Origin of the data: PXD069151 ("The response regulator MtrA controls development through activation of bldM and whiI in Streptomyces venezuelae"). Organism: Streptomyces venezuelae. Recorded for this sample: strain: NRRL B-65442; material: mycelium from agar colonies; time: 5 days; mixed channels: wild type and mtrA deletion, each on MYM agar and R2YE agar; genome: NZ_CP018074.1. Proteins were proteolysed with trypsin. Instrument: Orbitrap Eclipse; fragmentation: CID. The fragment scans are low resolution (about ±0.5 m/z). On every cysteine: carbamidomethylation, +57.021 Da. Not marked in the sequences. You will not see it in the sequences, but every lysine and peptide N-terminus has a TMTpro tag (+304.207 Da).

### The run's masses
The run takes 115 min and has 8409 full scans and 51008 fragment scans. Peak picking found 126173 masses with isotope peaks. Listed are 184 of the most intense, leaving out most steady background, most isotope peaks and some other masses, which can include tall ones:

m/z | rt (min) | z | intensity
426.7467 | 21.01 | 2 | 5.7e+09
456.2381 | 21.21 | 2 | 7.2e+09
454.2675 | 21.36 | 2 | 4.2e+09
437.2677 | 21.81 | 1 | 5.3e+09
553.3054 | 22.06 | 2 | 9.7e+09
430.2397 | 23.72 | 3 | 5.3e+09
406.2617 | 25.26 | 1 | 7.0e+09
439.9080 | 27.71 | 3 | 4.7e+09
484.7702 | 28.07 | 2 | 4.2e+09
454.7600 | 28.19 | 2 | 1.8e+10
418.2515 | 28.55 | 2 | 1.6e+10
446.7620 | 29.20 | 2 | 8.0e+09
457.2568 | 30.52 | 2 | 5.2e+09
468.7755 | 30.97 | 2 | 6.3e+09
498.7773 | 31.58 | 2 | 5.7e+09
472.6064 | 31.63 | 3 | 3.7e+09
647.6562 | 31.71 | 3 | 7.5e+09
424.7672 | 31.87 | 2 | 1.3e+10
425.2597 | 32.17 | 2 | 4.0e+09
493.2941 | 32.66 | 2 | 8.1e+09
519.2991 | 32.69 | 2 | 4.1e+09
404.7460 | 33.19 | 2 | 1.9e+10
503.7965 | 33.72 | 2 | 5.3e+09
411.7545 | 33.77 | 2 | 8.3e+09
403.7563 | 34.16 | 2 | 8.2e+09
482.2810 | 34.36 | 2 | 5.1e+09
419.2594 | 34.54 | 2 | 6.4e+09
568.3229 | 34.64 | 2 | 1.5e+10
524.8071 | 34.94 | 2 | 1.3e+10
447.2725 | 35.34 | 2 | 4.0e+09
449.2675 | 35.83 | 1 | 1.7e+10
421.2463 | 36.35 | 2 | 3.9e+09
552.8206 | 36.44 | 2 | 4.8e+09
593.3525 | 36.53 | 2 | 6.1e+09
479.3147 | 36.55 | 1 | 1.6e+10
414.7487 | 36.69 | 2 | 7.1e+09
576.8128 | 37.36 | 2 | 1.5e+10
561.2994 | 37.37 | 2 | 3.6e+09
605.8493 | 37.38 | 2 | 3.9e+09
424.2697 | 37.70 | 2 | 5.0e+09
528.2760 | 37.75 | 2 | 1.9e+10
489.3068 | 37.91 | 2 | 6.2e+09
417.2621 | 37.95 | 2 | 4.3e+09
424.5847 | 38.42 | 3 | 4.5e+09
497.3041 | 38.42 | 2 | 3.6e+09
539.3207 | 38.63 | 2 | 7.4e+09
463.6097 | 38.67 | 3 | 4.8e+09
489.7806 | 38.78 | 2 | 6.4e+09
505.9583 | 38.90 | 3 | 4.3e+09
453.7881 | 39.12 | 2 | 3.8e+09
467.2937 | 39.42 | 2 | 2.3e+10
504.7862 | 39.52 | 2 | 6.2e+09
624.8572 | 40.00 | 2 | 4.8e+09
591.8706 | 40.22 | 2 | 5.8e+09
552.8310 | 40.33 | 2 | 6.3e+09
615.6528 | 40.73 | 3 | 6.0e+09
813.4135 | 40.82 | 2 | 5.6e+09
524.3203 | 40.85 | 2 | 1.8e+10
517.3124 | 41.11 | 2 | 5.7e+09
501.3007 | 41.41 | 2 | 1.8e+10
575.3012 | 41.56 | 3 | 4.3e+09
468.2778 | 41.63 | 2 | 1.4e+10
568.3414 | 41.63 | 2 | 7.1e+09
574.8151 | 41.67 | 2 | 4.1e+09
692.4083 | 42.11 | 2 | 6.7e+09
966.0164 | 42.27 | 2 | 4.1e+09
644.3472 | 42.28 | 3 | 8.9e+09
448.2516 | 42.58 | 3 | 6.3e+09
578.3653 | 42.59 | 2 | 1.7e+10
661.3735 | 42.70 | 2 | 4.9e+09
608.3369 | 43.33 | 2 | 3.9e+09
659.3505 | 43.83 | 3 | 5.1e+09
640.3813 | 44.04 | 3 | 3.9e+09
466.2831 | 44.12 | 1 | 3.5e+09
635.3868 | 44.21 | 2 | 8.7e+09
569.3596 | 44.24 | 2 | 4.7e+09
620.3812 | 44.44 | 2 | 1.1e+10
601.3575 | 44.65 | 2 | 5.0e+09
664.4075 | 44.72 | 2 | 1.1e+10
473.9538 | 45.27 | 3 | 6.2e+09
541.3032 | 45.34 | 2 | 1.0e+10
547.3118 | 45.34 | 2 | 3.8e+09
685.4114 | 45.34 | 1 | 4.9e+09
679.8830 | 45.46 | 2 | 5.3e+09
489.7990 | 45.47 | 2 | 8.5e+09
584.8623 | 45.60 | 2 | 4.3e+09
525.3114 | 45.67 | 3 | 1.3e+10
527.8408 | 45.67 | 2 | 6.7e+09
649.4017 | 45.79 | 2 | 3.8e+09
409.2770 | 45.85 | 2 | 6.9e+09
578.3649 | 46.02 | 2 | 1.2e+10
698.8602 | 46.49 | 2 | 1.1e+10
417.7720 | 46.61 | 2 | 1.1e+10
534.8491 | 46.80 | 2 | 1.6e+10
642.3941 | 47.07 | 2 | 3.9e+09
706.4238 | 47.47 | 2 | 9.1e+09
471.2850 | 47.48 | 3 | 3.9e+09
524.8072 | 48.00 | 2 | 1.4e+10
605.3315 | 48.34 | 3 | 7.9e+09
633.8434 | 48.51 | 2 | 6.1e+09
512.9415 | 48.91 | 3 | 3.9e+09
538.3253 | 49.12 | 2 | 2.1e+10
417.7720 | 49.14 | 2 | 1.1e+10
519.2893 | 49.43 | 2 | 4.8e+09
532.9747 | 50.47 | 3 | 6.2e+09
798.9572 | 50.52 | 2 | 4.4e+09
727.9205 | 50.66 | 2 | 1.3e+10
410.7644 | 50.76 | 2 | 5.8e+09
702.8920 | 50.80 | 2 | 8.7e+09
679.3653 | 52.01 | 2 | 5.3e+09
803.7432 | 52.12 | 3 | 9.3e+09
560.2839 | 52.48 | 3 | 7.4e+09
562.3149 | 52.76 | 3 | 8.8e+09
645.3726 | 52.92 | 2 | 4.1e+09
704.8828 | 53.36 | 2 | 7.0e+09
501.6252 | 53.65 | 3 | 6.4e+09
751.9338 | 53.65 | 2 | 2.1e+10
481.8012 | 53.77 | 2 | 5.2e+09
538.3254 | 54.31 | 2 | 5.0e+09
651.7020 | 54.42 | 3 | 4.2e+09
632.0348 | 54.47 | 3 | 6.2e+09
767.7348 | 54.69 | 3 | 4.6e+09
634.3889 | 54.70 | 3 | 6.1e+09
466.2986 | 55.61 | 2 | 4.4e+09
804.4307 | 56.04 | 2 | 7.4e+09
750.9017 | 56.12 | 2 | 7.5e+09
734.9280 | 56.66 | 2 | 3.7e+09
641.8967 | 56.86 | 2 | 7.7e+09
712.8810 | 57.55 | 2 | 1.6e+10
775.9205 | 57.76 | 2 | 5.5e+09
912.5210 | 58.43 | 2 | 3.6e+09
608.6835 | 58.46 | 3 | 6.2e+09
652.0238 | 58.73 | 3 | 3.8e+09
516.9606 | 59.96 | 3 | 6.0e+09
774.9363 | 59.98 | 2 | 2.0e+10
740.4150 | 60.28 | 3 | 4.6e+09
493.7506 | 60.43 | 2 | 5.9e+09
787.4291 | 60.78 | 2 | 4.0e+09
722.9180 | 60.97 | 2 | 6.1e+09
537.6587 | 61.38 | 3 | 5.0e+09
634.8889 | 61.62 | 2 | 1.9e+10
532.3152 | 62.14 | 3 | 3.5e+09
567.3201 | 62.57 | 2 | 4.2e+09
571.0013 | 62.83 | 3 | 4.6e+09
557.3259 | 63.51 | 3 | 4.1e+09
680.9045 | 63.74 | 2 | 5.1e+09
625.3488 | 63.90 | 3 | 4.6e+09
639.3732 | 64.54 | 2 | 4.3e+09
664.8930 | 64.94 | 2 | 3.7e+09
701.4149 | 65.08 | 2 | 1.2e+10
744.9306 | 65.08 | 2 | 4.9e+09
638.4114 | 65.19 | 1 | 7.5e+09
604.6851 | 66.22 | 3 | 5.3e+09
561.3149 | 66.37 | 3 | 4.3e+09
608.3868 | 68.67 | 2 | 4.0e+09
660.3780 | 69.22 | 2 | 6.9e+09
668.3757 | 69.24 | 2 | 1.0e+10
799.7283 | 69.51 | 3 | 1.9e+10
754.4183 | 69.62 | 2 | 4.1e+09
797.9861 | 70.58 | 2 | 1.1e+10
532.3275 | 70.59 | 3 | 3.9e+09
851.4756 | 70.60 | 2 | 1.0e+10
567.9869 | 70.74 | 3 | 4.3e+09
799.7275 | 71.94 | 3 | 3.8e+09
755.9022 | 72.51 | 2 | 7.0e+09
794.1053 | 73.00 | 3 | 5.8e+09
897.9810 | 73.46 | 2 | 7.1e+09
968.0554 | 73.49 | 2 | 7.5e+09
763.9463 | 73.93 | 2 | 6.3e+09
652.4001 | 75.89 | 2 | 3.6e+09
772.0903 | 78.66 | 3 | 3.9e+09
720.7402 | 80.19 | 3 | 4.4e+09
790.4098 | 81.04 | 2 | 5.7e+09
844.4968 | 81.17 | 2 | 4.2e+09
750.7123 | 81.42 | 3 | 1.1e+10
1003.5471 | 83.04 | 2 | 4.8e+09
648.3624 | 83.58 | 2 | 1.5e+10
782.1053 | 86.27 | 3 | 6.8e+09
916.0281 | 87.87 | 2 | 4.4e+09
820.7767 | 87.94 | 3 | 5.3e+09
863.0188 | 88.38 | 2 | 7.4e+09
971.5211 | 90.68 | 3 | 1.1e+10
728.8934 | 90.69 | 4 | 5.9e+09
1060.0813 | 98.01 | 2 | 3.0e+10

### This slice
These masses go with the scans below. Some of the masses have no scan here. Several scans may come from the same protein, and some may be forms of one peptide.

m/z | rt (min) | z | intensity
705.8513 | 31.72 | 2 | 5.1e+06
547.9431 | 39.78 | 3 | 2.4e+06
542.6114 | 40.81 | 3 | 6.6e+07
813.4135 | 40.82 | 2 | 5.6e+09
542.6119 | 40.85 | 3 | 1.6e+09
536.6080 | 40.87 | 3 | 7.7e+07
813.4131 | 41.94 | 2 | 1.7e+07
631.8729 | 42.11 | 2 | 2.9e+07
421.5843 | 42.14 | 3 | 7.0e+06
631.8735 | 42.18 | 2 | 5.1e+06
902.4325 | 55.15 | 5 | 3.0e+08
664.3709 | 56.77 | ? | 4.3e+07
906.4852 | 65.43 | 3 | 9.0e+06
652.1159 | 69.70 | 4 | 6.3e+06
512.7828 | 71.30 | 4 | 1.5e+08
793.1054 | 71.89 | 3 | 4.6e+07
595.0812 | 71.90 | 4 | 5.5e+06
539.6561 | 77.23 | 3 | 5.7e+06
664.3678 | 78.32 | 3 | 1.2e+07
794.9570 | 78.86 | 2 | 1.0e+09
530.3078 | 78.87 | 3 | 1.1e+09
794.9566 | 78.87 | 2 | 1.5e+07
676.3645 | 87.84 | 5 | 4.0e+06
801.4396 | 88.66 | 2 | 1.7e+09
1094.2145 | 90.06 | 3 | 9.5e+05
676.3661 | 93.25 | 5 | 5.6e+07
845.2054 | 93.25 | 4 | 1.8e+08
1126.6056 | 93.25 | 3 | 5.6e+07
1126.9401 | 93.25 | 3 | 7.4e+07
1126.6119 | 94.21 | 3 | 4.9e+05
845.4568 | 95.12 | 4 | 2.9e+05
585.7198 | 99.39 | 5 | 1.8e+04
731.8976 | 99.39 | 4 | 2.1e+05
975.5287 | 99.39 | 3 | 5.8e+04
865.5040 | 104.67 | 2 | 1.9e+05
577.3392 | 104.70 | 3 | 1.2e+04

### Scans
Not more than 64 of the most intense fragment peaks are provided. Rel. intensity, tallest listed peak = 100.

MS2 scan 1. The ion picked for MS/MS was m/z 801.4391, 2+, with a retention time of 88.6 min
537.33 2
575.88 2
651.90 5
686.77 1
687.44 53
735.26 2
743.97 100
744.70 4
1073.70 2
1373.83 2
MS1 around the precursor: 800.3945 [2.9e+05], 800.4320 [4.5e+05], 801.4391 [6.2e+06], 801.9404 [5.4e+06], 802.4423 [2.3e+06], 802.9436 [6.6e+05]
Fragment assignments: 1073.70 b8, 1373.83 b11 +NDA
Top hit: GAVLEEAVNDALP (60%)
Protein: Trigger factor (tig, A0A5P2AVH4), if the peptide is right

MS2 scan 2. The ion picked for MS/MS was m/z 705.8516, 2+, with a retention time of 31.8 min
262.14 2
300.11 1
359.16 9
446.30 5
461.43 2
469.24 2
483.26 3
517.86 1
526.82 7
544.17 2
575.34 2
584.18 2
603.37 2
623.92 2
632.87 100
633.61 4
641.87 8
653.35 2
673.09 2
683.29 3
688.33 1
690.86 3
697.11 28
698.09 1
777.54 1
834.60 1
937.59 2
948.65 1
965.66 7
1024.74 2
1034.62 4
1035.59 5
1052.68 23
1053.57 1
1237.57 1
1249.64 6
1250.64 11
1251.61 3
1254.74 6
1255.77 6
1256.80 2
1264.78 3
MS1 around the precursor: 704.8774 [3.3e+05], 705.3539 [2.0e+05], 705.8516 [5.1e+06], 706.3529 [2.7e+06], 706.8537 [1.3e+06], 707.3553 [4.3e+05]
Fragment assignments: 359.16 y3 +PDQ, 446.30 y4 +S, 461.43 b1 +R, 777.54 b5, 834.60 b6 +G, 965.66 b7 +M, 1052.68 b8 +S, 1264.78 b10 +PD, 632.87 b10++, 948.65 b7-NH3, 1034.62 b8-H2O, 1035.59 b8-NH3, 697.11 precursor-H2O++, 1053.57 b8 isotope
Top hit: RAASSGMSPDQ (99%)
Protein: Trigger factor (tig, A0A5P2AVH4)

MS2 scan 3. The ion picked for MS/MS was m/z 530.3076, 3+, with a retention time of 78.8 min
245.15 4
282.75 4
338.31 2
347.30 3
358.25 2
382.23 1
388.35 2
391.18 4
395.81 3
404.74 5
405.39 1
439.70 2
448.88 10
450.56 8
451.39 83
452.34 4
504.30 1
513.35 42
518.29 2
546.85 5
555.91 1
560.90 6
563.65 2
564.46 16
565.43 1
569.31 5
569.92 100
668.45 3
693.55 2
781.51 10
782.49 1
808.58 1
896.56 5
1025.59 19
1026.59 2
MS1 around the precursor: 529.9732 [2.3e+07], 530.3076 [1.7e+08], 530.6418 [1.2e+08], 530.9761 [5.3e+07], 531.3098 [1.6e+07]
Fragment assignments: 451.39 y1 +K, 564.46 y2 +L, 282.75 y2++, 693.55 y3 +E, 347.30 y3++, 808.58 y4 +D, 404.74 y4++, 569.31 y7++ +DTL, 668.45 b3 +FDT, 781.51 b4 +L, 391.18 b4++, 896.56 b5 +D, 448.88 b5++, 1025.59 b6 +E, 513.35 b6++, 395.81 y4-H2O++, 565.43 y2 isotope, 782.49 b4 isotope, 1026.59 b6 isotope
Top hit: FDTLDELK (99%)
Protein: Trigger factor (tig, A0A5P2AVH4)

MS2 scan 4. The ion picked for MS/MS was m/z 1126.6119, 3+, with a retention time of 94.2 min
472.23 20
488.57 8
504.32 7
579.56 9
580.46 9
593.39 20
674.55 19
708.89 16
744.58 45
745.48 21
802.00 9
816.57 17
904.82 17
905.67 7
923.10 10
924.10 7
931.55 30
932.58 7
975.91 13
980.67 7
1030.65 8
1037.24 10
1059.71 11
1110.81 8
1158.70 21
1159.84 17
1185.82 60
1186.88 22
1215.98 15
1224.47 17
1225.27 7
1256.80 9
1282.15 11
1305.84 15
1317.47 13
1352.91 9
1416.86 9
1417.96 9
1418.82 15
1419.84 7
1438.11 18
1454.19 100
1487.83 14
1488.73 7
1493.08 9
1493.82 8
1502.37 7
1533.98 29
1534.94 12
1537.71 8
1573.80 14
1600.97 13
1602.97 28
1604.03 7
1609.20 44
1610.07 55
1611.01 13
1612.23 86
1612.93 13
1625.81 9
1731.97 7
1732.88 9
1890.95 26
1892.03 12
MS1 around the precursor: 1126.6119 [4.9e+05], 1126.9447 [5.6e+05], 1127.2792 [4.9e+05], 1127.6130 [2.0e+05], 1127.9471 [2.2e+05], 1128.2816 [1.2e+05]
Fragment assignments: 472.23 y4, 904.82 y5 +K, 975.91 y6 +A, 488.57 y6++, 1185.82 y8 +PL, 593.39 y8++, 1256.80 y9 +A, 1416.86 y10 +C, 708.89 y10++, 1487.83 y11 +A, 744.58 y11++, 1602.97 y12 +D, 802.00 y12++, 1731.97 y13 +E, 923.10 y14++ +L, 980.67 y15++ +D, 1037.24 y16++ +L, 1110.81 y17++ +F, 1224.47 y19++ +QV, 1282.15 y20++ +D, 1317.47 y21++ +A, 1352.91 y22++ +A, 1438.11 y24++ +GL, 504.32 b2 +AQ, 674.55 b4 +GL, 816.57 b6 +AA, 931.55 b7 +D, 1059.71 b8 +Q, 1158.70 b9 +V, 1305.84 b10 +F, 1418.82 b11 +L, 1533.98 b12 +D, 1890.95 b15 +LED, 1454.19 b22++, 905.67 y5 isotope, 932.58 b7 isotope, 1159.84 b9 isotope, 1186.88 y8 isotope, 1417.96 y10 isotope, 1419.84 b11 isotope, 1488.73 y11 isotope, 1534.94 b12 isotope, 1604.03 y12 isotope, 1892.03 b15 isotope
Top hit: AQGLAADQVFLDLEDACAPLAKPEAR (90%)
Protein: L-malyl-CoA (mml, U5LN31)

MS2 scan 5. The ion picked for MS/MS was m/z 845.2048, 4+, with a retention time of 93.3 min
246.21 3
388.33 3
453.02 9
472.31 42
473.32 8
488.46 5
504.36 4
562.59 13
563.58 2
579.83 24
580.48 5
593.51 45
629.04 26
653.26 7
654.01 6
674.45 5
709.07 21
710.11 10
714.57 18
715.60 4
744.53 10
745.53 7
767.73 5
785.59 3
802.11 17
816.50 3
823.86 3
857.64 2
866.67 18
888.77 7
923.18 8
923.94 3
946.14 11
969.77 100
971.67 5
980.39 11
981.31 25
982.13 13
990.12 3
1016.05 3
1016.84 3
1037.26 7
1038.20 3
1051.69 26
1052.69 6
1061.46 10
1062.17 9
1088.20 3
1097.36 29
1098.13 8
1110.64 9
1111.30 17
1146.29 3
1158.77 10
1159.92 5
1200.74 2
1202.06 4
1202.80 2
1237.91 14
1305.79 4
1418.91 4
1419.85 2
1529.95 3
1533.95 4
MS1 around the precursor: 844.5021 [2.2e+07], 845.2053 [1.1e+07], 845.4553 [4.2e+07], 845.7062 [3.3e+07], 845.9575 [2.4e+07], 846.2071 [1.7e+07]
Same neutral mass as scan 4, in a different charge state. The peaks in common include that scan's y8++, y10++, y11++, y12++, y14++, y15++, y16++ and y17++.
Fragment assignments: 246.21 y2 +AR, 472.31 y4 +PE, 453.02 y5++ +K, 488.46 y6++ +A, 593.51 y8++ +PL, 629.04 y9++ +A, 709.07 y10++ +C, 744.53 y11++ +A, 802.11 y12++ +D, 866.67 y13++ +E, 923.18 y14++ +L, 980.39 y15++ +D, 1037.26 y16++ +L, 1110.64 y17++ +F, 504.36 b2 +AQ, 674.45 b4 +GL, 816.50 b6 +AA, 1158.77 b9 +DQV, 579.83 b9++, 1305.79 b10 +F, 1418.91 b11 +L, 1533.95 b12 +D, 823.86 b13++ +L, 888.77 b14++ +E, 946.14 b15++ +D, 1061.46 b17++ +AC, 1097.36 b18++ +A, 1202.06 b20++ +PL, 1237.91 b21++ +A, 969.77 b22+++ +K, 857.64 y13-H2O++, 971.67 y15-H2O++, 1088.20 b18-H2O++, 473.32 y4 isotope, 1159.92 b9 isotope, 1419.85 b11 isotope
Top hit: AQGLAADQVFLDLEDACAPLAKPEAR (99%)
Protein: L-malyl-CoA (mml, U5LN31)

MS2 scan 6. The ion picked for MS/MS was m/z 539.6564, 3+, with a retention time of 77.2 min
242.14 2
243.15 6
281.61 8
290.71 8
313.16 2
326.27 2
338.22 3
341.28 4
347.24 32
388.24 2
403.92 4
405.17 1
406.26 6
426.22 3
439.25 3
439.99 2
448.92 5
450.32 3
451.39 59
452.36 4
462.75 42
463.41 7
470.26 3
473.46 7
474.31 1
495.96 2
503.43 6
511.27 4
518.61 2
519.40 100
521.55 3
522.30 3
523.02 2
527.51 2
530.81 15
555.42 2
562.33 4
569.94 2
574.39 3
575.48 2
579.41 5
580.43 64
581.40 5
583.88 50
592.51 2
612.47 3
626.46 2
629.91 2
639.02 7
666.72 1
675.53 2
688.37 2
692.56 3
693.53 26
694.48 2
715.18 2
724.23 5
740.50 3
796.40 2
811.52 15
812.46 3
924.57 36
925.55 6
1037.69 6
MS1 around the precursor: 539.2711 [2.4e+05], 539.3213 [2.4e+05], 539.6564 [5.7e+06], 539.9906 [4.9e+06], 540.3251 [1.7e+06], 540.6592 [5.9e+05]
Fragment assignments: no assignments
Top hit: none found

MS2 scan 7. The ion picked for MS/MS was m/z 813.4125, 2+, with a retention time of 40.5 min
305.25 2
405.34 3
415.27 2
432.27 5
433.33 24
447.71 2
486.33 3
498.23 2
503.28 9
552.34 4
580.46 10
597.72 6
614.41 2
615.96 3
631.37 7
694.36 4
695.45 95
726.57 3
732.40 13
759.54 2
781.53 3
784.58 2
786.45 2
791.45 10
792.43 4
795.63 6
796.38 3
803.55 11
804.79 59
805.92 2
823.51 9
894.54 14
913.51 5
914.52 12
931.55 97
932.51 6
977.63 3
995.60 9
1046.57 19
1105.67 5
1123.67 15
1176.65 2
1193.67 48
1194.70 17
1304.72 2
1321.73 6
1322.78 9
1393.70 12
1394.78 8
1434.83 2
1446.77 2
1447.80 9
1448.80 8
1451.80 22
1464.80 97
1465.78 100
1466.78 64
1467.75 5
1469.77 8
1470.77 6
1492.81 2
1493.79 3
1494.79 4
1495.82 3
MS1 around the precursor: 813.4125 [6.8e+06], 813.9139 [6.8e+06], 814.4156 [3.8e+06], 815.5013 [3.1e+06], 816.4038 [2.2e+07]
Fragment assignments: 432.27 y3 +QER, 503.28 y4 +A, 631.37 y5 +Q, 732.40 y6 +T, 803.55 y7 +A, 931.55 y8 +Q, 1046.57 y9 +D, 1193.67 y10 +F, 433.33 b1 +Q, 580.46 b2 +F, 695.45 b3 +D, 823.51 b4 +Q, 894.54 b5 +A, 995.60 b6 +T, 1123.67 b7 +Q, 1194.70 b8 +A, 1322.78 b9 +Q, 1451.80 b10 +E, 415.27 y3-NH3, 486.33 y4-NH3, 614.41 y5-NH3, 786.45 y7-NH3, 913.51 y8-H2O, 914.52 y8-NH3, 977.63 b6-H2O, 1105.67 b7-H2O, 1304.72 b9-H2O, 1434.83 b10-NH3, 405.34 a1, 552.34 a2, 795.63 a4, 804.79 precursor-H2O++, 932.51 y8 isotope
Top hit: QFDQATQAQER (99%)
Protein: Trigger factor (tig, A0A5P2AVH4)

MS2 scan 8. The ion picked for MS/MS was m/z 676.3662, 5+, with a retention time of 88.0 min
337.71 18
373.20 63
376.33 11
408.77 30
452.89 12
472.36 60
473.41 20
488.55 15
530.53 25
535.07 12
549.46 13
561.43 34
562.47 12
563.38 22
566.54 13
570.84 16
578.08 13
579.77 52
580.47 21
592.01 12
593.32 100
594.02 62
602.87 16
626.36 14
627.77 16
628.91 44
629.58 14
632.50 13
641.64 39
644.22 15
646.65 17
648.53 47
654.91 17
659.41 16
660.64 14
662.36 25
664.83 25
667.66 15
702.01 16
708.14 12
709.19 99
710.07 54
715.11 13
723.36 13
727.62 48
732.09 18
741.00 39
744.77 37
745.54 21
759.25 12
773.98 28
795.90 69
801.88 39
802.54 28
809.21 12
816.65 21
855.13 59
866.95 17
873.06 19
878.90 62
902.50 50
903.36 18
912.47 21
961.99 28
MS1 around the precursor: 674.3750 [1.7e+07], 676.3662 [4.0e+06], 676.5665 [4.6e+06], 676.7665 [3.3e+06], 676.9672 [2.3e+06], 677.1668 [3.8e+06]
Fragment assignments: 472.36 y4, 628.91 y9++, 741.00 y17+++, 855.13 y20+++ +DQV, 902.50 y22+++ +AA, 376.33 b1 +A, 561.43 b3 +QG, 816.65 b6 or y19+++, 473.41 y4 isotope, 562.47 b3 isotope
Top hit: AQGLAADQVFLDLEDACAPLAKPEAR (99%)
Protein: L-malyl-CoA (mml, U5LN31)

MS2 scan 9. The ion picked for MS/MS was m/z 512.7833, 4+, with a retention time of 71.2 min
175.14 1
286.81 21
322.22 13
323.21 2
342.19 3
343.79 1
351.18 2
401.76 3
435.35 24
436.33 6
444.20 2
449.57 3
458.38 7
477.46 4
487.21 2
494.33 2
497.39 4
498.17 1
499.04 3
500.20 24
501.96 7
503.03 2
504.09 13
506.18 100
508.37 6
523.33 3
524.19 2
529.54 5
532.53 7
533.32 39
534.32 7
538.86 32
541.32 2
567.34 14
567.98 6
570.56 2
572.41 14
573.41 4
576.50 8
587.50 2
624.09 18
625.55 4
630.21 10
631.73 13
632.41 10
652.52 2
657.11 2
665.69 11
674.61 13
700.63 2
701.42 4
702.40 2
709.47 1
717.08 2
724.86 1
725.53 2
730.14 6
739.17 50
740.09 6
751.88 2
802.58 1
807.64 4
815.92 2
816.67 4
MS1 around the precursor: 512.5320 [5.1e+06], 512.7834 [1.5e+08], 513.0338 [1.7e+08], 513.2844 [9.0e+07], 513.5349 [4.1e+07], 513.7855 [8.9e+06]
Fragment assignments: 322.22 y2 +FR, 435.35 y3 +L, 572.41 y4 +H, 286.81 y4++, 401.76 y6++ +TE, 458.38 y7++ +L, 506.18 y12+++, 815.92 y13++ +D, 533.32 b2 +LD, 632.41 b3 +V, 567.34 b7++, 624.09 b8++ +L, 674.61 b9++ +T, 739.17 b10++ +E, 538.86 b11+++ +H, 665.69 y10++ or b9-H2O++, 436.33 y3 isotope, 534.32 b2 isotope, 573.41 y4 isotope
Top hit: LDVSREELTEHLFR (99%)
Protein: Trigger factor (tig, A0A5P2AVH4)

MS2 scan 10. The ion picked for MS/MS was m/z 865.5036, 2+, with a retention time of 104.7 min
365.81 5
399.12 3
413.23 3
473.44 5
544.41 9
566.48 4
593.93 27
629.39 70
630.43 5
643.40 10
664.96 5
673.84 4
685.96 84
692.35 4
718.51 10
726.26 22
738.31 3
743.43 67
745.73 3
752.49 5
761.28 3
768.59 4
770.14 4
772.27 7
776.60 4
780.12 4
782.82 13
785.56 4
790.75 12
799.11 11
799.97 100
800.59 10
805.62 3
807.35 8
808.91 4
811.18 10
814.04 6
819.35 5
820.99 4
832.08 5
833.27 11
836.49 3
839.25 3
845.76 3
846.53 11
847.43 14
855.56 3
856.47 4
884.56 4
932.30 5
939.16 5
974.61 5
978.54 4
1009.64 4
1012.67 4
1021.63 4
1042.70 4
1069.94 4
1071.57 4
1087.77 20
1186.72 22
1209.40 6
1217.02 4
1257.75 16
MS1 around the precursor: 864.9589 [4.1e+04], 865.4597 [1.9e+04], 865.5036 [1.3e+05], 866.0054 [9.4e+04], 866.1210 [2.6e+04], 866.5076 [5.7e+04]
Fragment assignments: 473.44 y4, 544.41 y5 +A, 643.40 y6 +V, 884.56 y8 +QI, 1012.67 y9 +Q, 718.51 b4, 846.53 b5 +Q, 974.61 b6 +Q, 1087.77 b7 +I, 1186.72 b8 +V, 1257.75 b9 +A, 629.39 b3-H2O
Top hit: VQDAQQIVALDLL (99%)
Protein: L-malyl-CoA (mml, U5LN31)

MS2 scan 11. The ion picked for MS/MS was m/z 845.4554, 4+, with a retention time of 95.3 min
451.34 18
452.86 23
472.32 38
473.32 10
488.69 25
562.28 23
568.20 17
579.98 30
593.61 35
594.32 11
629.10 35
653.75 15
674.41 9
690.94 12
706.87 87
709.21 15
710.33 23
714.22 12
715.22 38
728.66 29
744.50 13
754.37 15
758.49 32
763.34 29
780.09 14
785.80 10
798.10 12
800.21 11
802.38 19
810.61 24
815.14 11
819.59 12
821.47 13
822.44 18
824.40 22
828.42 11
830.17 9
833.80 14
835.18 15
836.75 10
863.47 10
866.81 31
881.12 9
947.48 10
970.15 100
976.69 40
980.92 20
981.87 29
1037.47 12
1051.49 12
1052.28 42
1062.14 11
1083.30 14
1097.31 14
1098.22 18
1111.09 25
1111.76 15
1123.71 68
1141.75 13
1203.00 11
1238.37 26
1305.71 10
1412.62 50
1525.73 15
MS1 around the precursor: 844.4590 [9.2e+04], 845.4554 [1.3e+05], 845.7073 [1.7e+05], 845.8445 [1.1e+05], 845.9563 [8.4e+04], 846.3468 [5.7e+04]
Fragment assignments: 472.32 y4, 452.86 y5++ +K, 593.61 y8++ +PLA, 629.10 y9++ +A, 744.50 y11++ +AC, 866.81 y13++ +ED, 1037.47 y16++ +LDL, 674.41 b4, 579.98 b9++, 1305.71 b10 +F, 824.40 b13++ +LDL, 981.87 b16++ +EDA, 1097.31 b18++ +CA, 815.14 b13-H2O++, 473.32 y4 isotope
Top hit: AQGLAADQVFLDLEDACAPLAKPEAR as its M+1 isotope (80%)
Protein: L-malyl-CoA (mml, U5LN31), if the peptide is right

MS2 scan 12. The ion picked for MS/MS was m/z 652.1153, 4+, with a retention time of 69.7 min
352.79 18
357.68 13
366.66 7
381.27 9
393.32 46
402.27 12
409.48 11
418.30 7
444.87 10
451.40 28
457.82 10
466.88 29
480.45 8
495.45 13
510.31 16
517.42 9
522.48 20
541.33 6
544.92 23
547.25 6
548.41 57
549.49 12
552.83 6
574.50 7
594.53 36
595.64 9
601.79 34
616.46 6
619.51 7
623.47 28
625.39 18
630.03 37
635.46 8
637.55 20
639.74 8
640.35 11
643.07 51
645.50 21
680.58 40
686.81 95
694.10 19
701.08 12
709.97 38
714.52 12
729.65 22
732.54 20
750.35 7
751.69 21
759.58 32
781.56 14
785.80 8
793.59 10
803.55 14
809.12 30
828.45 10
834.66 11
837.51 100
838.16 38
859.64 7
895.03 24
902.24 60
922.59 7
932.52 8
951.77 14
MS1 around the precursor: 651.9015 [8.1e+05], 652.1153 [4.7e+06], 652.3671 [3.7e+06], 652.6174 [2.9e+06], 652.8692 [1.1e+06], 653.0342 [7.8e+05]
Fragment assignments: 451.40 y1 +K, 548.41 y2 +P, 409.48 y4++ +LR, 594.53 y8++, 630.03 y9++ +A, 694.10 y10++ +Q, 751.69 y11++ +D, 902.24 y14++ +DGE, 418.30 b1 +L, 517.42 b2 +V, 574.50 b3 +G, 645.50 b4 +A, 732.54 b5 +S, 803.55 b6 +A, 709.97 b12++, 759.58 b13++ +V, 859.64 b15++ +EA, 895.03 b16++ +A, 951.77 b17++ +L, 714.52 b5-H2O, 701.08 b12-H2O++, 750.35 b13-H2O++, 601.79 y14+++ or b10-H2O++, 549.49 y2 isotope
Top hit: LVGASADGEDQAVEAALRPK (99%)
Protein: Holliday junction branch migration complex subunit RuvB (ruvB, A0A5P2CA08)

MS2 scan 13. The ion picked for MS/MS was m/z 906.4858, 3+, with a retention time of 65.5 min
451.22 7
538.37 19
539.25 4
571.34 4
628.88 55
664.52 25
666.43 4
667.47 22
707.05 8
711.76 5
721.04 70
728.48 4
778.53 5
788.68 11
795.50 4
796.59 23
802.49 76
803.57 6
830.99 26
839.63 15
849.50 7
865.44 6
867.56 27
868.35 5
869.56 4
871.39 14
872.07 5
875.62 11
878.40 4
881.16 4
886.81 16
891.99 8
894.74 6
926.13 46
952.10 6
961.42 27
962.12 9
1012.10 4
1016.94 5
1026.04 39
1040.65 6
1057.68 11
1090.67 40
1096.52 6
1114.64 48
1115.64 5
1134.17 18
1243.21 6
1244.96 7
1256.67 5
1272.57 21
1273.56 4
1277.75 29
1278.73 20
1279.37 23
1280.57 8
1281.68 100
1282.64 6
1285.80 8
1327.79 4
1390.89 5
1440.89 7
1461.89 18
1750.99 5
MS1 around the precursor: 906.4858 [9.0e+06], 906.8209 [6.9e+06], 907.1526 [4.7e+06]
Fragment assignments: no assignments
Top hit: unassigned

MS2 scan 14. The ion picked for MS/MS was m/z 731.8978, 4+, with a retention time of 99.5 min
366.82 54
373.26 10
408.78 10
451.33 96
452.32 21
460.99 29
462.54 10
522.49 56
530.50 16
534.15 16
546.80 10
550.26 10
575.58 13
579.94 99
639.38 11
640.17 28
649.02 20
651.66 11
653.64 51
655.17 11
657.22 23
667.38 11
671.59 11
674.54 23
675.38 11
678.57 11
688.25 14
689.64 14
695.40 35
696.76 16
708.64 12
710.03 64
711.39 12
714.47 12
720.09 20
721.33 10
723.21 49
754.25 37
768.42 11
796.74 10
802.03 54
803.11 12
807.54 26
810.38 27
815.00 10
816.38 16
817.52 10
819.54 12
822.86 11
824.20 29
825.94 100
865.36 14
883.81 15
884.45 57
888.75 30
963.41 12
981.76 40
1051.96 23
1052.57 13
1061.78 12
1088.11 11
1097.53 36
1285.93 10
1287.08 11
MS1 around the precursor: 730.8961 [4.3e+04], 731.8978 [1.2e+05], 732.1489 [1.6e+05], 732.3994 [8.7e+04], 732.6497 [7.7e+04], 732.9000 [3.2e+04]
Against scan 5, this peptide measures about 453.23 Da lighter. Recurring here: that scan's b4, b13++, b14++, b17++ and b18++. Moved by the same mass, divided by the ion's charge: scan 5's y8++ to 366.82 (y4++ here), y12++ to 575.58 (y8++ here), y13++ to 640.17 (y9++ here), y14++ to 696.76 (y10++ here), y15++ to 754.25 (y11++ here).
Fragment assignments: 451.33 y1 +K, 522.49 y2 +A, 366.82 y4++ +PL, 575.58 y8++, 640.17 y9++ +E, 696.76 y10++ +L, 754.25 y11++ +D, 884.45 y13++ +FL, 674.54 b4, 653.64 b10++, 710.03 b11++ +L, 824.20 b13++ +DL, 888.75 b14++ +E, 981.76 b16++ +DA, 1061.78 b17++ +C, 1097.53 b18++ +A, 452.32 y1 isotope, 675.38 b4 isotope
Top hit: AQGLAADQVFLDLEDACAPLAK (99%)
Protein: L-malyl-CoA (mml, U5LN31)

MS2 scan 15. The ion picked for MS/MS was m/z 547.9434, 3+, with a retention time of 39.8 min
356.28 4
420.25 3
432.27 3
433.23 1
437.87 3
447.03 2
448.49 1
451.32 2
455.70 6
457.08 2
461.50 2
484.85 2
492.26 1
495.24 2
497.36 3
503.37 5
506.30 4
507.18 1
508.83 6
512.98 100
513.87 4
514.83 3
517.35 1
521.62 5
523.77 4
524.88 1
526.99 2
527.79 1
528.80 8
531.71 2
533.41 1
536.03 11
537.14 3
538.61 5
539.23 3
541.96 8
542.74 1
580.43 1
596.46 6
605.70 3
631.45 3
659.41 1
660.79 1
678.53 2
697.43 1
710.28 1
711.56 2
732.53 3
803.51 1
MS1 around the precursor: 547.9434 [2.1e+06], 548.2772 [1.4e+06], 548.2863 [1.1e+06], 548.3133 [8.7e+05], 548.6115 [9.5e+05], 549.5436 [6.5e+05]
Fragment assignments: 432.27 y3 +QER, 503.37 y4 +A, 631.45 y5 +Q, 732.53 y6 +T, 596.46 b2 +QY
Top hit: QYDQATQAQER (90%)
Protein: a variant or close relative of Trigger factor (tig, A0A5P2AVH4)

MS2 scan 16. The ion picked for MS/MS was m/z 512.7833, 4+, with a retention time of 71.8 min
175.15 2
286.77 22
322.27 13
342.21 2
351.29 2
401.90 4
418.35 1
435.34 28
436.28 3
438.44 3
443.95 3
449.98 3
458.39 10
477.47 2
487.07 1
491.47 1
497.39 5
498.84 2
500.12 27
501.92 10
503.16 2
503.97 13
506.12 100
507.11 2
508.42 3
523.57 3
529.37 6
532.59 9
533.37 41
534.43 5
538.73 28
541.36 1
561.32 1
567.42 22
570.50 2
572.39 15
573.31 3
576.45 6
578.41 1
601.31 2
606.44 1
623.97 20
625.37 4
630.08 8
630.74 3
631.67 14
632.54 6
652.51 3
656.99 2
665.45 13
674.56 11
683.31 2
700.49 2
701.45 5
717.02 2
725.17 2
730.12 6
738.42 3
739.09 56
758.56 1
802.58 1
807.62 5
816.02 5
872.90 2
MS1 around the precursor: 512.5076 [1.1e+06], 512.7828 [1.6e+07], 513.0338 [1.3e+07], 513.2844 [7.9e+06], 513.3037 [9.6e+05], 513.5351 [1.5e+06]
Same precursor as scan 9. The peaks in common include that scan's y2, y3, y4, y4++, y6++, y7++, y12+++ and y13++.
Fragment assignments: 322.27 y2 +FR, 435.34 y3 +L, 572.39 y4 +H, 286.77 y4++, 351.29 y5++ +E, 401.90 y6++ +T, 458.39 y7++ +L, 506.12 y12+++, 816.02 y13++ +D, 533.37 b2 +LD, 567.42 b7++, 623.97 b8++ +L, 674.56 b9++ +T, 739.09 b10++ +E, 665.45 y10++ or b9-H2O++, 436.28 y3 isotope, 534.43 b2 isotope, 573.31 y4 isotope
Top hit: LDVSREELTEHLFR (99%)
Protein: Trigger factor (tig, A0A5P2AVH4)

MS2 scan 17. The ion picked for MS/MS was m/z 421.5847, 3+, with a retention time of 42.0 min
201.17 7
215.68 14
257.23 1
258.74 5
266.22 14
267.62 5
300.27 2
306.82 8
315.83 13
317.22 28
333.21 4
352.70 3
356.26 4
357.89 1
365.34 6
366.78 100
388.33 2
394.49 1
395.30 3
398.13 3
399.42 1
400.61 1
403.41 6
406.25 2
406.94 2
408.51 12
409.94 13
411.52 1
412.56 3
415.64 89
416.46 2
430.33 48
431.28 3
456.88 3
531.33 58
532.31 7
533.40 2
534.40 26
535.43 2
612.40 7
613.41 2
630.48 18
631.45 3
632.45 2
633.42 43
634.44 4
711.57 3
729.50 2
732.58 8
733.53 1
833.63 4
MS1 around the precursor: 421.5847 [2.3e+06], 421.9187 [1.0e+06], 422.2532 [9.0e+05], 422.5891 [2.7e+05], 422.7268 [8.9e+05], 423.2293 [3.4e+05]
Fragment assignments: 333.21 y3 +GTR, 430.33 y4 +P, 215.68 y4++, 531.33 y5 +T, 266.22 y5++, 630.48 y6 +V, 315.83 y6++, 729.50 y7 +V, 365.34 y7++, 406.25 b1 +T, 534.40 b2 +Q, 633.42 b3 +V, 317.22 b3++, 732.58 b4 +V, 366.78 b4++, 833.63 b5 +T, 612.40 y6-H2O, 408.51 b5-H2O++, 456.88 b6-H2O++, 415.64 precursor-H2O+++, 431.28 y4 isotope, 532.31 y5 isotope, 535.43 b2 isotope, 631.45 y6 isotope, 634.44 b3 isotope, 733.53 b4 isotope
Top hit: TQVVTPGTR (99%)
Protein: Deoxyguanosinetriphosphate triphosphohydrolase-like protein (DEJ47_11430, A0A5P2BAS3)

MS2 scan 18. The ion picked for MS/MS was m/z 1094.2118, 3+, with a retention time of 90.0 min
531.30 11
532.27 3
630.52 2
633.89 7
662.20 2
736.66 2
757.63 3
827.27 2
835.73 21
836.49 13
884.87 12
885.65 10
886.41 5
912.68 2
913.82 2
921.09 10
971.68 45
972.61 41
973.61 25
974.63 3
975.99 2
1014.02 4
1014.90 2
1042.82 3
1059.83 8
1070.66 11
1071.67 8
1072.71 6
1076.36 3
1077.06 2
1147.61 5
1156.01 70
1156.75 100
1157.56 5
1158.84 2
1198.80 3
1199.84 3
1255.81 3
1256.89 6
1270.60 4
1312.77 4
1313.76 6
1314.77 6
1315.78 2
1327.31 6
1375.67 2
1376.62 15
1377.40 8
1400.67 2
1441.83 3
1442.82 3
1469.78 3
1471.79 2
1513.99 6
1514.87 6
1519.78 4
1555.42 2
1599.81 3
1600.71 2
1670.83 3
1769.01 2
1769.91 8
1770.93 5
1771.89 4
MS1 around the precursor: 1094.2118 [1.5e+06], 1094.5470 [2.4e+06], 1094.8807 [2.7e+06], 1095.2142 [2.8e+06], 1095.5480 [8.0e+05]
Fragment assignments: 531.30 y5, 630.52 y6 +V, 971.68 y9 +PML, 1070.66 y10 +V, 1198.80 y11 +Q, 1255.81 y12 +G, 1312.77 y13 +G, 1400.67 b11, 1471.79 b12 +A, 1599.81 b13 +Q, 1670.83 b14 +A, 1769.91 b15 +V, 921.09 b16++ +A, 1156.01 b21++, 532.27 y5 isotope, 1071.67 y10 isotope, 1600.71 b13 isotope, 1770.93 b15 isotope
Top hit: AASSGM[Oxidation]SPDQ[Deamidated]FAQAVAQGGQVPMLVGEVAR (75%)
Protein: Trigger factor (tig, A0A5P2AVH4), if the peptide is right

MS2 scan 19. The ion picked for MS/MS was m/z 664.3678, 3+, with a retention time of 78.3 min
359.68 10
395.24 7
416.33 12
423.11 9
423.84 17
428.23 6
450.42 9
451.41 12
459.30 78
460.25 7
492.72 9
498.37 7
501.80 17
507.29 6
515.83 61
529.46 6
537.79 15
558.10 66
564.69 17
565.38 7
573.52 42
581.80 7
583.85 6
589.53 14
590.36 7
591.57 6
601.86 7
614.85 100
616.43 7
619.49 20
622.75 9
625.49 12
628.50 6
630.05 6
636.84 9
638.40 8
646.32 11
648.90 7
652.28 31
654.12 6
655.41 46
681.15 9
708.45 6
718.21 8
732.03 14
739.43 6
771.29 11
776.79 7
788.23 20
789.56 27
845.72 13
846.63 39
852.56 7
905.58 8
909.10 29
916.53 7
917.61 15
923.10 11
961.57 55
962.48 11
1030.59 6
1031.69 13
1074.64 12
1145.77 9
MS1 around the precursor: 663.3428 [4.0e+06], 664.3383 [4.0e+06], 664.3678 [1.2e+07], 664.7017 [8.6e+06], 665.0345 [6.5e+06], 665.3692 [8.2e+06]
Fragment assignments: 416.33 y3 +QIR, 529.46 y4 +L, 789.56 y6 +PY, 395.24 y6++, 961.57 y8 +DG, 1074.64 y9 +I, 537.79 y9++, 917.61 b6, 459.30 b6++, 1030.59 b7 +I, 515.83 b7++, 601.86 b9++ +DG, 732.03 b11++ +PY, 852.56 b13++ +LQ, 909.10 b14++ +I, 628.50 y11-H2O++, 423.84 y7++ or b5++, 573.52 y10++ or b8++, 846.63 y7 or b5, 1145.77 y10 or b8, 962.48 y8 isotope
Top hit: AN[Deamidated]NLQAIDGPYLQIR (50%) or ANN[Deamidated]LQAIDGPYLQIR (45%)
Too few site-determining ions to place the modification firmly.
Protein: L-malyl-CoA (mml, U5LN31)

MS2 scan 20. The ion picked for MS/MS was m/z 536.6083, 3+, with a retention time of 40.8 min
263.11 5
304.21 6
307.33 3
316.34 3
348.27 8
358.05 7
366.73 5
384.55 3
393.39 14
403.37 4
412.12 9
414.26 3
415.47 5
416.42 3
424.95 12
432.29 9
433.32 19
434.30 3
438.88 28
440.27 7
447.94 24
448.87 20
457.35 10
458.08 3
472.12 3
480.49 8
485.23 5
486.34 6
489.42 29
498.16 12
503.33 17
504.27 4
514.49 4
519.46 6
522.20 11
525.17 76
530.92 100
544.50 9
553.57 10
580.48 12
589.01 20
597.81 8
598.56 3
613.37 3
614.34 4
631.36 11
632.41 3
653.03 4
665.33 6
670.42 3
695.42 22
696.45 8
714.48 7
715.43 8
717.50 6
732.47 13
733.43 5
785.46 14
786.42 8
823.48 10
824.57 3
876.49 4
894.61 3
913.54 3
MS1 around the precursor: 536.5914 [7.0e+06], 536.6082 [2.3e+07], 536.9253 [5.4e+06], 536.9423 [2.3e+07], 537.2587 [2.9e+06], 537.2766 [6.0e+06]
Against scan 7, the neutral mass is about 18.01 Da lighter. The peaks in common include scan 7's b1, b2, b3, b4, b5, y3, y4 and y5. Moved by the same mass: scan 7's y6 to 714.48, y7 to 785.46, y8 to 913.54.
Fragment assignments: 304.21 y2 +ER, 432.29 y3 +Q, 503.33 y4 +A, 631.36 y5 +Q, 316.34 y5++, 714.48 y6 +T[Dehydrated], 785.46 y7 +A, 393.39 y7++, 913.54 y8 +Q, 457.35 y8++, 433.32 b1 +Q, 580.48 b2 +F, 695.42 b3 +D, 823.48 b4 +Q, 894.61 b5 +A, 447.94 b5++, 489.42 b6++ +T[Dehydrated], 553.57 b7++ +Q, 589.01 b8++ +A, 653.03 b9++ +Q, 717.50 b10++ +E, 414.26 y3-H2O, 613.37 y5-H2O, 876.49 b5-H2O, 438.88 b5-H2O++, 480.49 b6-H2O++, 544.50 b7-H2O++, 530.92 precursor-H2O+++, 434.30 b1 isotope, 504.27 y4 isotope, 632.41 y5 isotope, 696.45 b3 isotope, 786.42 y7 isotope, 824.57 b4 isotope
Top hit: QFDQAT[Dehydrated]QAQER (70%)
Protein: Trigger factor (tig, A0A5P2AVH4), if the peptide is right

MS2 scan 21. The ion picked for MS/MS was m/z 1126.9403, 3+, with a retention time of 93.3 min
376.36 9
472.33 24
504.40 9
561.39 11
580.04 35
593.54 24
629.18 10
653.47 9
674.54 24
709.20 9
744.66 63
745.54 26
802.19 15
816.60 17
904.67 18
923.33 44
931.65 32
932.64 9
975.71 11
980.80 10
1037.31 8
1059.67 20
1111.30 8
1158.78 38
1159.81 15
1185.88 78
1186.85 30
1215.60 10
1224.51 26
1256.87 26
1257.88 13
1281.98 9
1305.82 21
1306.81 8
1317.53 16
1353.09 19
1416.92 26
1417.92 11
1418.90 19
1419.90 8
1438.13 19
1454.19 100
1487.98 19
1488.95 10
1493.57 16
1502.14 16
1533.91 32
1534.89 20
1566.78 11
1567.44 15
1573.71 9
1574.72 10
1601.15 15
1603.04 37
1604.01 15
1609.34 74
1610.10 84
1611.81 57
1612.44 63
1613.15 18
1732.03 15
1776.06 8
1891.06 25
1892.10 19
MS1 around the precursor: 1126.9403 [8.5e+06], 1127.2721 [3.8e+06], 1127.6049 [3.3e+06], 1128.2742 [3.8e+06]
Fragment assignments: 472.33 y4, 904.67 y5 +K, 975.71 y6 +A, 1185.88 y8 +PL, 593.54 y8++, 1256.87 y9 +A, 629.18 y9++, 1416.92 y10 +C, 709.20 y10++, 1487.98 y11 +A, 744.66 y11++, 1603.04 y12 +D, 802.19 y12++, 1732.03 y13 +E, 923.33 y14++ +L, 980.80 y15++ +D, 1037.31 y16++ +L, 1224.51 y19++ +QVF, 1281.98 y20++ +D, 1317.53 y21++ +A, 1353.09 y22++ +A, 1438.13 y24++ +GL, 1502.14 y25++ +Q, 376.36 b1 +A, 504.40 b2 +Q, 561.39 b3 +G, 674.54 b4 +L, 816.60 b6 +AA, 931.65 b7 +D, 1059.67 b8 +Q, 1158.78 b9 +V, 580.04 b9++, 1305.82 b10 +F, 1418.90 b11 +L, 1533.91 b12 +D, 1776.06 b14 +LE, 1891.06 b15 +D, 1454.19 b22++, 1566.78 b24++ +PE, 1493.57 b23-H2O++ or y25-NH3++, 932.64 b7 isotope, 1159.81 b9 isotope, 1186.85 y8 isotope, 1257.88 y9 isotope, 1306.81 b10 isotope, 1417.92 y10 isotope, 1419.90 b11 isotope, 1488.95 y11 isotope, 1534.89 b12 isotope, 1604.01 y12 isotope, 1892.10 b15 isotope
Top hit: AQGLAADQVFLDLEDACAPLAKPEAR as its M+1 isotope (99%)
Protein: L-malyl-CoA (mml, U5LN31)

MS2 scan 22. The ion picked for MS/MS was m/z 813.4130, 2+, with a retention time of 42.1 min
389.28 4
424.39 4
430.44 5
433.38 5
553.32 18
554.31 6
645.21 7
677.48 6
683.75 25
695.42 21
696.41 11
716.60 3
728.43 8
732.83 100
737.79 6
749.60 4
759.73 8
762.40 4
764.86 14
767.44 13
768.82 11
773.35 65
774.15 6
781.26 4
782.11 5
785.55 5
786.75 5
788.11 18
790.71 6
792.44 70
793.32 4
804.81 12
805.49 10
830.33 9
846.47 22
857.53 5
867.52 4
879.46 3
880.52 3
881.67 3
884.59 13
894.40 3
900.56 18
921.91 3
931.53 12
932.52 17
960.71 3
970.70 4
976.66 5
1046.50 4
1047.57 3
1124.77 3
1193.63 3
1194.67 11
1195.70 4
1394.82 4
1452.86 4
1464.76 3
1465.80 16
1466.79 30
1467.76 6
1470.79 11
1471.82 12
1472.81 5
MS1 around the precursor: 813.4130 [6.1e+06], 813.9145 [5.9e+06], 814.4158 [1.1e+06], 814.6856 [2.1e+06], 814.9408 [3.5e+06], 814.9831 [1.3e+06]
Same precursor as scan 7, but 2 min later. Recurring here: that scan's b1, b3, b5, b8, y6, y8, y9 and y10.
Fragment assignments: 732.83 y6, 931.53 y8 +QA, 1046.50 y9 +D, 1193.63 y10 +F, 433.38 b1 +Q, 695.42 b3 +FD, 894.40 b5 +QA, 1194.67 b8 +TQA, 785.55 y7-H2O, 677.48 b3-H2O, 805.49 b4-H2O, 804.81 precursor-H2O++, 696.41 b3 isotope, 1195.70 b8 isotope
Top hit: QFDQATQAQER (98%)
Protein: Trigger factor (tig, A0A5P2AVH4)

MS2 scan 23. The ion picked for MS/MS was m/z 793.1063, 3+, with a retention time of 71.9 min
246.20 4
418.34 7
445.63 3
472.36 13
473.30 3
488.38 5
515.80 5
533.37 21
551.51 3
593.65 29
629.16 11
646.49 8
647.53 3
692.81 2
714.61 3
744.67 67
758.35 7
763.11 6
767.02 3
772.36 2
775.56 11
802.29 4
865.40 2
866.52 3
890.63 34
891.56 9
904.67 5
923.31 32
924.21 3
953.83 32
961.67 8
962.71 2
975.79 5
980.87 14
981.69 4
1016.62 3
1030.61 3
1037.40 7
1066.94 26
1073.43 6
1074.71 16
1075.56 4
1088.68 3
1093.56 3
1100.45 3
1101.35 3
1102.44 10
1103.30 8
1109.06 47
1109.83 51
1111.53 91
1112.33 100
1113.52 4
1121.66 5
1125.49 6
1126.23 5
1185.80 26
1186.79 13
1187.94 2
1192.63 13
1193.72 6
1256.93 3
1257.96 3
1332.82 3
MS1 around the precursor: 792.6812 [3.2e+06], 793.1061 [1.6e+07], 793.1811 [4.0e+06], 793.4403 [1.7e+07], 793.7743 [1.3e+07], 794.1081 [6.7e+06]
Compared with scan 5, the neutral mass is about 1000.49 Da lighter. The peaks in common include that scan's y4, y6++, y8++, y9++, y11++, y13++, y14++ and y15++. Moved by the same mass: scan 5's b11 to 418.34 (b1 here), b12 to 533.37 (b2 here).
Fragment assignments: 246.20 y2 +AR, 472.36 y4 +PE, 904.67 y5 +K, 975.79 y6 +A, 488.38 y6++, 1088.68 y7 +L, 1185.80 y8 +P, 593.65 y8++, 1256.93 y9 +A, 629.16 y9++, 744.67 y11++ +AC, 866.52 y13++ +ED, 923.31 y14++ +L, 980.87 y15++ +D, 418.34 b1 +L, 533.37 b2 +D, 646.49 b3 +L, 775.56 b4 +E, 890.63 b5 +D, 961.67 b6 +A, 1121.66 b7 +C, 1192.63 b8 +A, 953.83 b12++, 1066.94 b14++ +PE, 1102.44 b15++ +A, 473.30 y4 isotope, 647.53 b3 isotope, 891.56 b5 isotope, 962.71 b6 isotope, 1186.79 y8 isotope, 1193.72 b8 isotope, 1257.96 y9 isotope
Top hit: LDLEDACAPLAKPEAR (99%)
Protein: L-malyl-CoA (mml, U5LN31)

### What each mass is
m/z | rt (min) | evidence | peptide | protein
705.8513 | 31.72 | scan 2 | RAASSGMSPDQ | tig
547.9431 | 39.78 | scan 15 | QYDQATQAQER | a variant or close relative of tig
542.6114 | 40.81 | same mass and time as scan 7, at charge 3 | QFDQATQAQER | tig
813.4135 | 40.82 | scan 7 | QFDQATQAQER | tig
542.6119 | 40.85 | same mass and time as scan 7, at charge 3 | QFDQATQAQER | tig
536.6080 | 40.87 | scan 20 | QFDQAT[Dehydrated]QAQER (uncertain) | tig, if the peptide is right
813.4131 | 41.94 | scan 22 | QFDQATQAQER | tig
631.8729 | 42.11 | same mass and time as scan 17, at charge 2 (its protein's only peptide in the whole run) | TQVVTPGTR | Deoxyguanosinetriphosphate triphosphohydrolase-like protein (A0A5P2BAS3) (rests on one peptide)
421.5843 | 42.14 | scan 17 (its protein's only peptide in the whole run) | TQVVTPGTR | Deoxyguanosinetriphosphate triphosphohydrolase-like protein (A0A5P2BAS3) (rests on one peptide)
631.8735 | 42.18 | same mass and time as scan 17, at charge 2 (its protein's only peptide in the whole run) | TQVVTPGTR | Deoxyguanosinetriphosphate triphosphohydrolase-like protein (A0A5P2BAS3) (rests on one peptide)
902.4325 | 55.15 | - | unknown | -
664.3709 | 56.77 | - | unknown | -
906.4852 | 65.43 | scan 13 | unknown | -
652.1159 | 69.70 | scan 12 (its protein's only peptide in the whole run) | LVGASADGEDQAVEAALRPK | ruvB (rests on one peptide)
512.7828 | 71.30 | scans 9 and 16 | LDVSREELTEHLFR | tig
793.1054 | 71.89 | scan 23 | LDLEDACAPLAKPEAR | mml
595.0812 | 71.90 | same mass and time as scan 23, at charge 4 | LDLEDACAPLAKPEAR | mml
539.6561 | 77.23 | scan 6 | unknown | -
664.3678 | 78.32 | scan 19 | AN[Deamidated]NLQAIDGPYLQIR (site uncertain) | mml
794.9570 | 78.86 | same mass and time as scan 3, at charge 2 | FDTLDELK | tig
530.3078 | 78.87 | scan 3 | FDTLDELK | tig
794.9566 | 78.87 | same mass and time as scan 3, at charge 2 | FDTLDELK | tig
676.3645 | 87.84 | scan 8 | AQGLAADQVFLDLEDACAPLAKPEAR | mml
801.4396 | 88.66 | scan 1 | GAVLEEAVNDALP (uncertain) | tig, if the peptide is right
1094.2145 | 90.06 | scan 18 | AASSGM[Oxidation]SPDQ[Deamidated]FAQAVAQGGQVPMLVGEVAR (uncertain) | tig, if the peptide is right
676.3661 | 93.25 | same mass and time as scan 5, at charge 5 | AQGLAADQVFLDLEDACAPLAKPEAR | mml
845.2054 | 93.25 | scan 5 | AQGLAADQVFLDLEDACAPLAKPEAR | mml
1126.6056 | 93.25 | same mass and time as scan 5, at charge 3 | AQGLAADQVFLDLEDACAPLAKPEAR | mml
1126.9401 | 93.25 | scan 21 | AQGLAADQVFLDLEDACAPLAKPEAR as its M+1 isotope | mml
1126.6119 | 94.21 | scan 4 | AQGLAADQVFLDLEDACAPLAKPEAR | mml
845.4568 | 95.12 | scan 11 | AQGLAADQVFLDLEDACAPLAKPEAR as its M+1 isotope (uncertain) | mml, if the peptide is right
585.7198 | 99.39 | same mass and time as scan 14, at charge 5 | AQGLAADQVFLDLEDACAPLAK | mml
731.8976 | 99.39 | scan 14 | AQGLAADQVFLDLEDACAPLAK | mml
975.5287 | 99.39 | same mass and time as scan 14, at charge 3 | AQGLAADQVFLDLEDACAPLAK | mml
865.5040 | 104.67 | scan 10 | VQDAQQIVALDLL | mml
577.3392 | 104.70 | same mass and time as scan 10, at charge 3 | VQDAQQIVALDLL | mml

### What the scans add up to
- Scans 2, 3, 7, 9, 15, 16 and 22: 5 peptides of Trigger factor (tig, A0A5P2AVH4) or of its close relatives. Scans 1, 18 and 20 may belong here too.
- Scans 4, 5, 8, 10, 14, 19, 21 and 23: 5 peptides of L-malyl-CoA (mml, U5LN31). These scans cover residues 28-53, 105-117 and 203-217 of its 321 residues. Scan 11 may belong here too.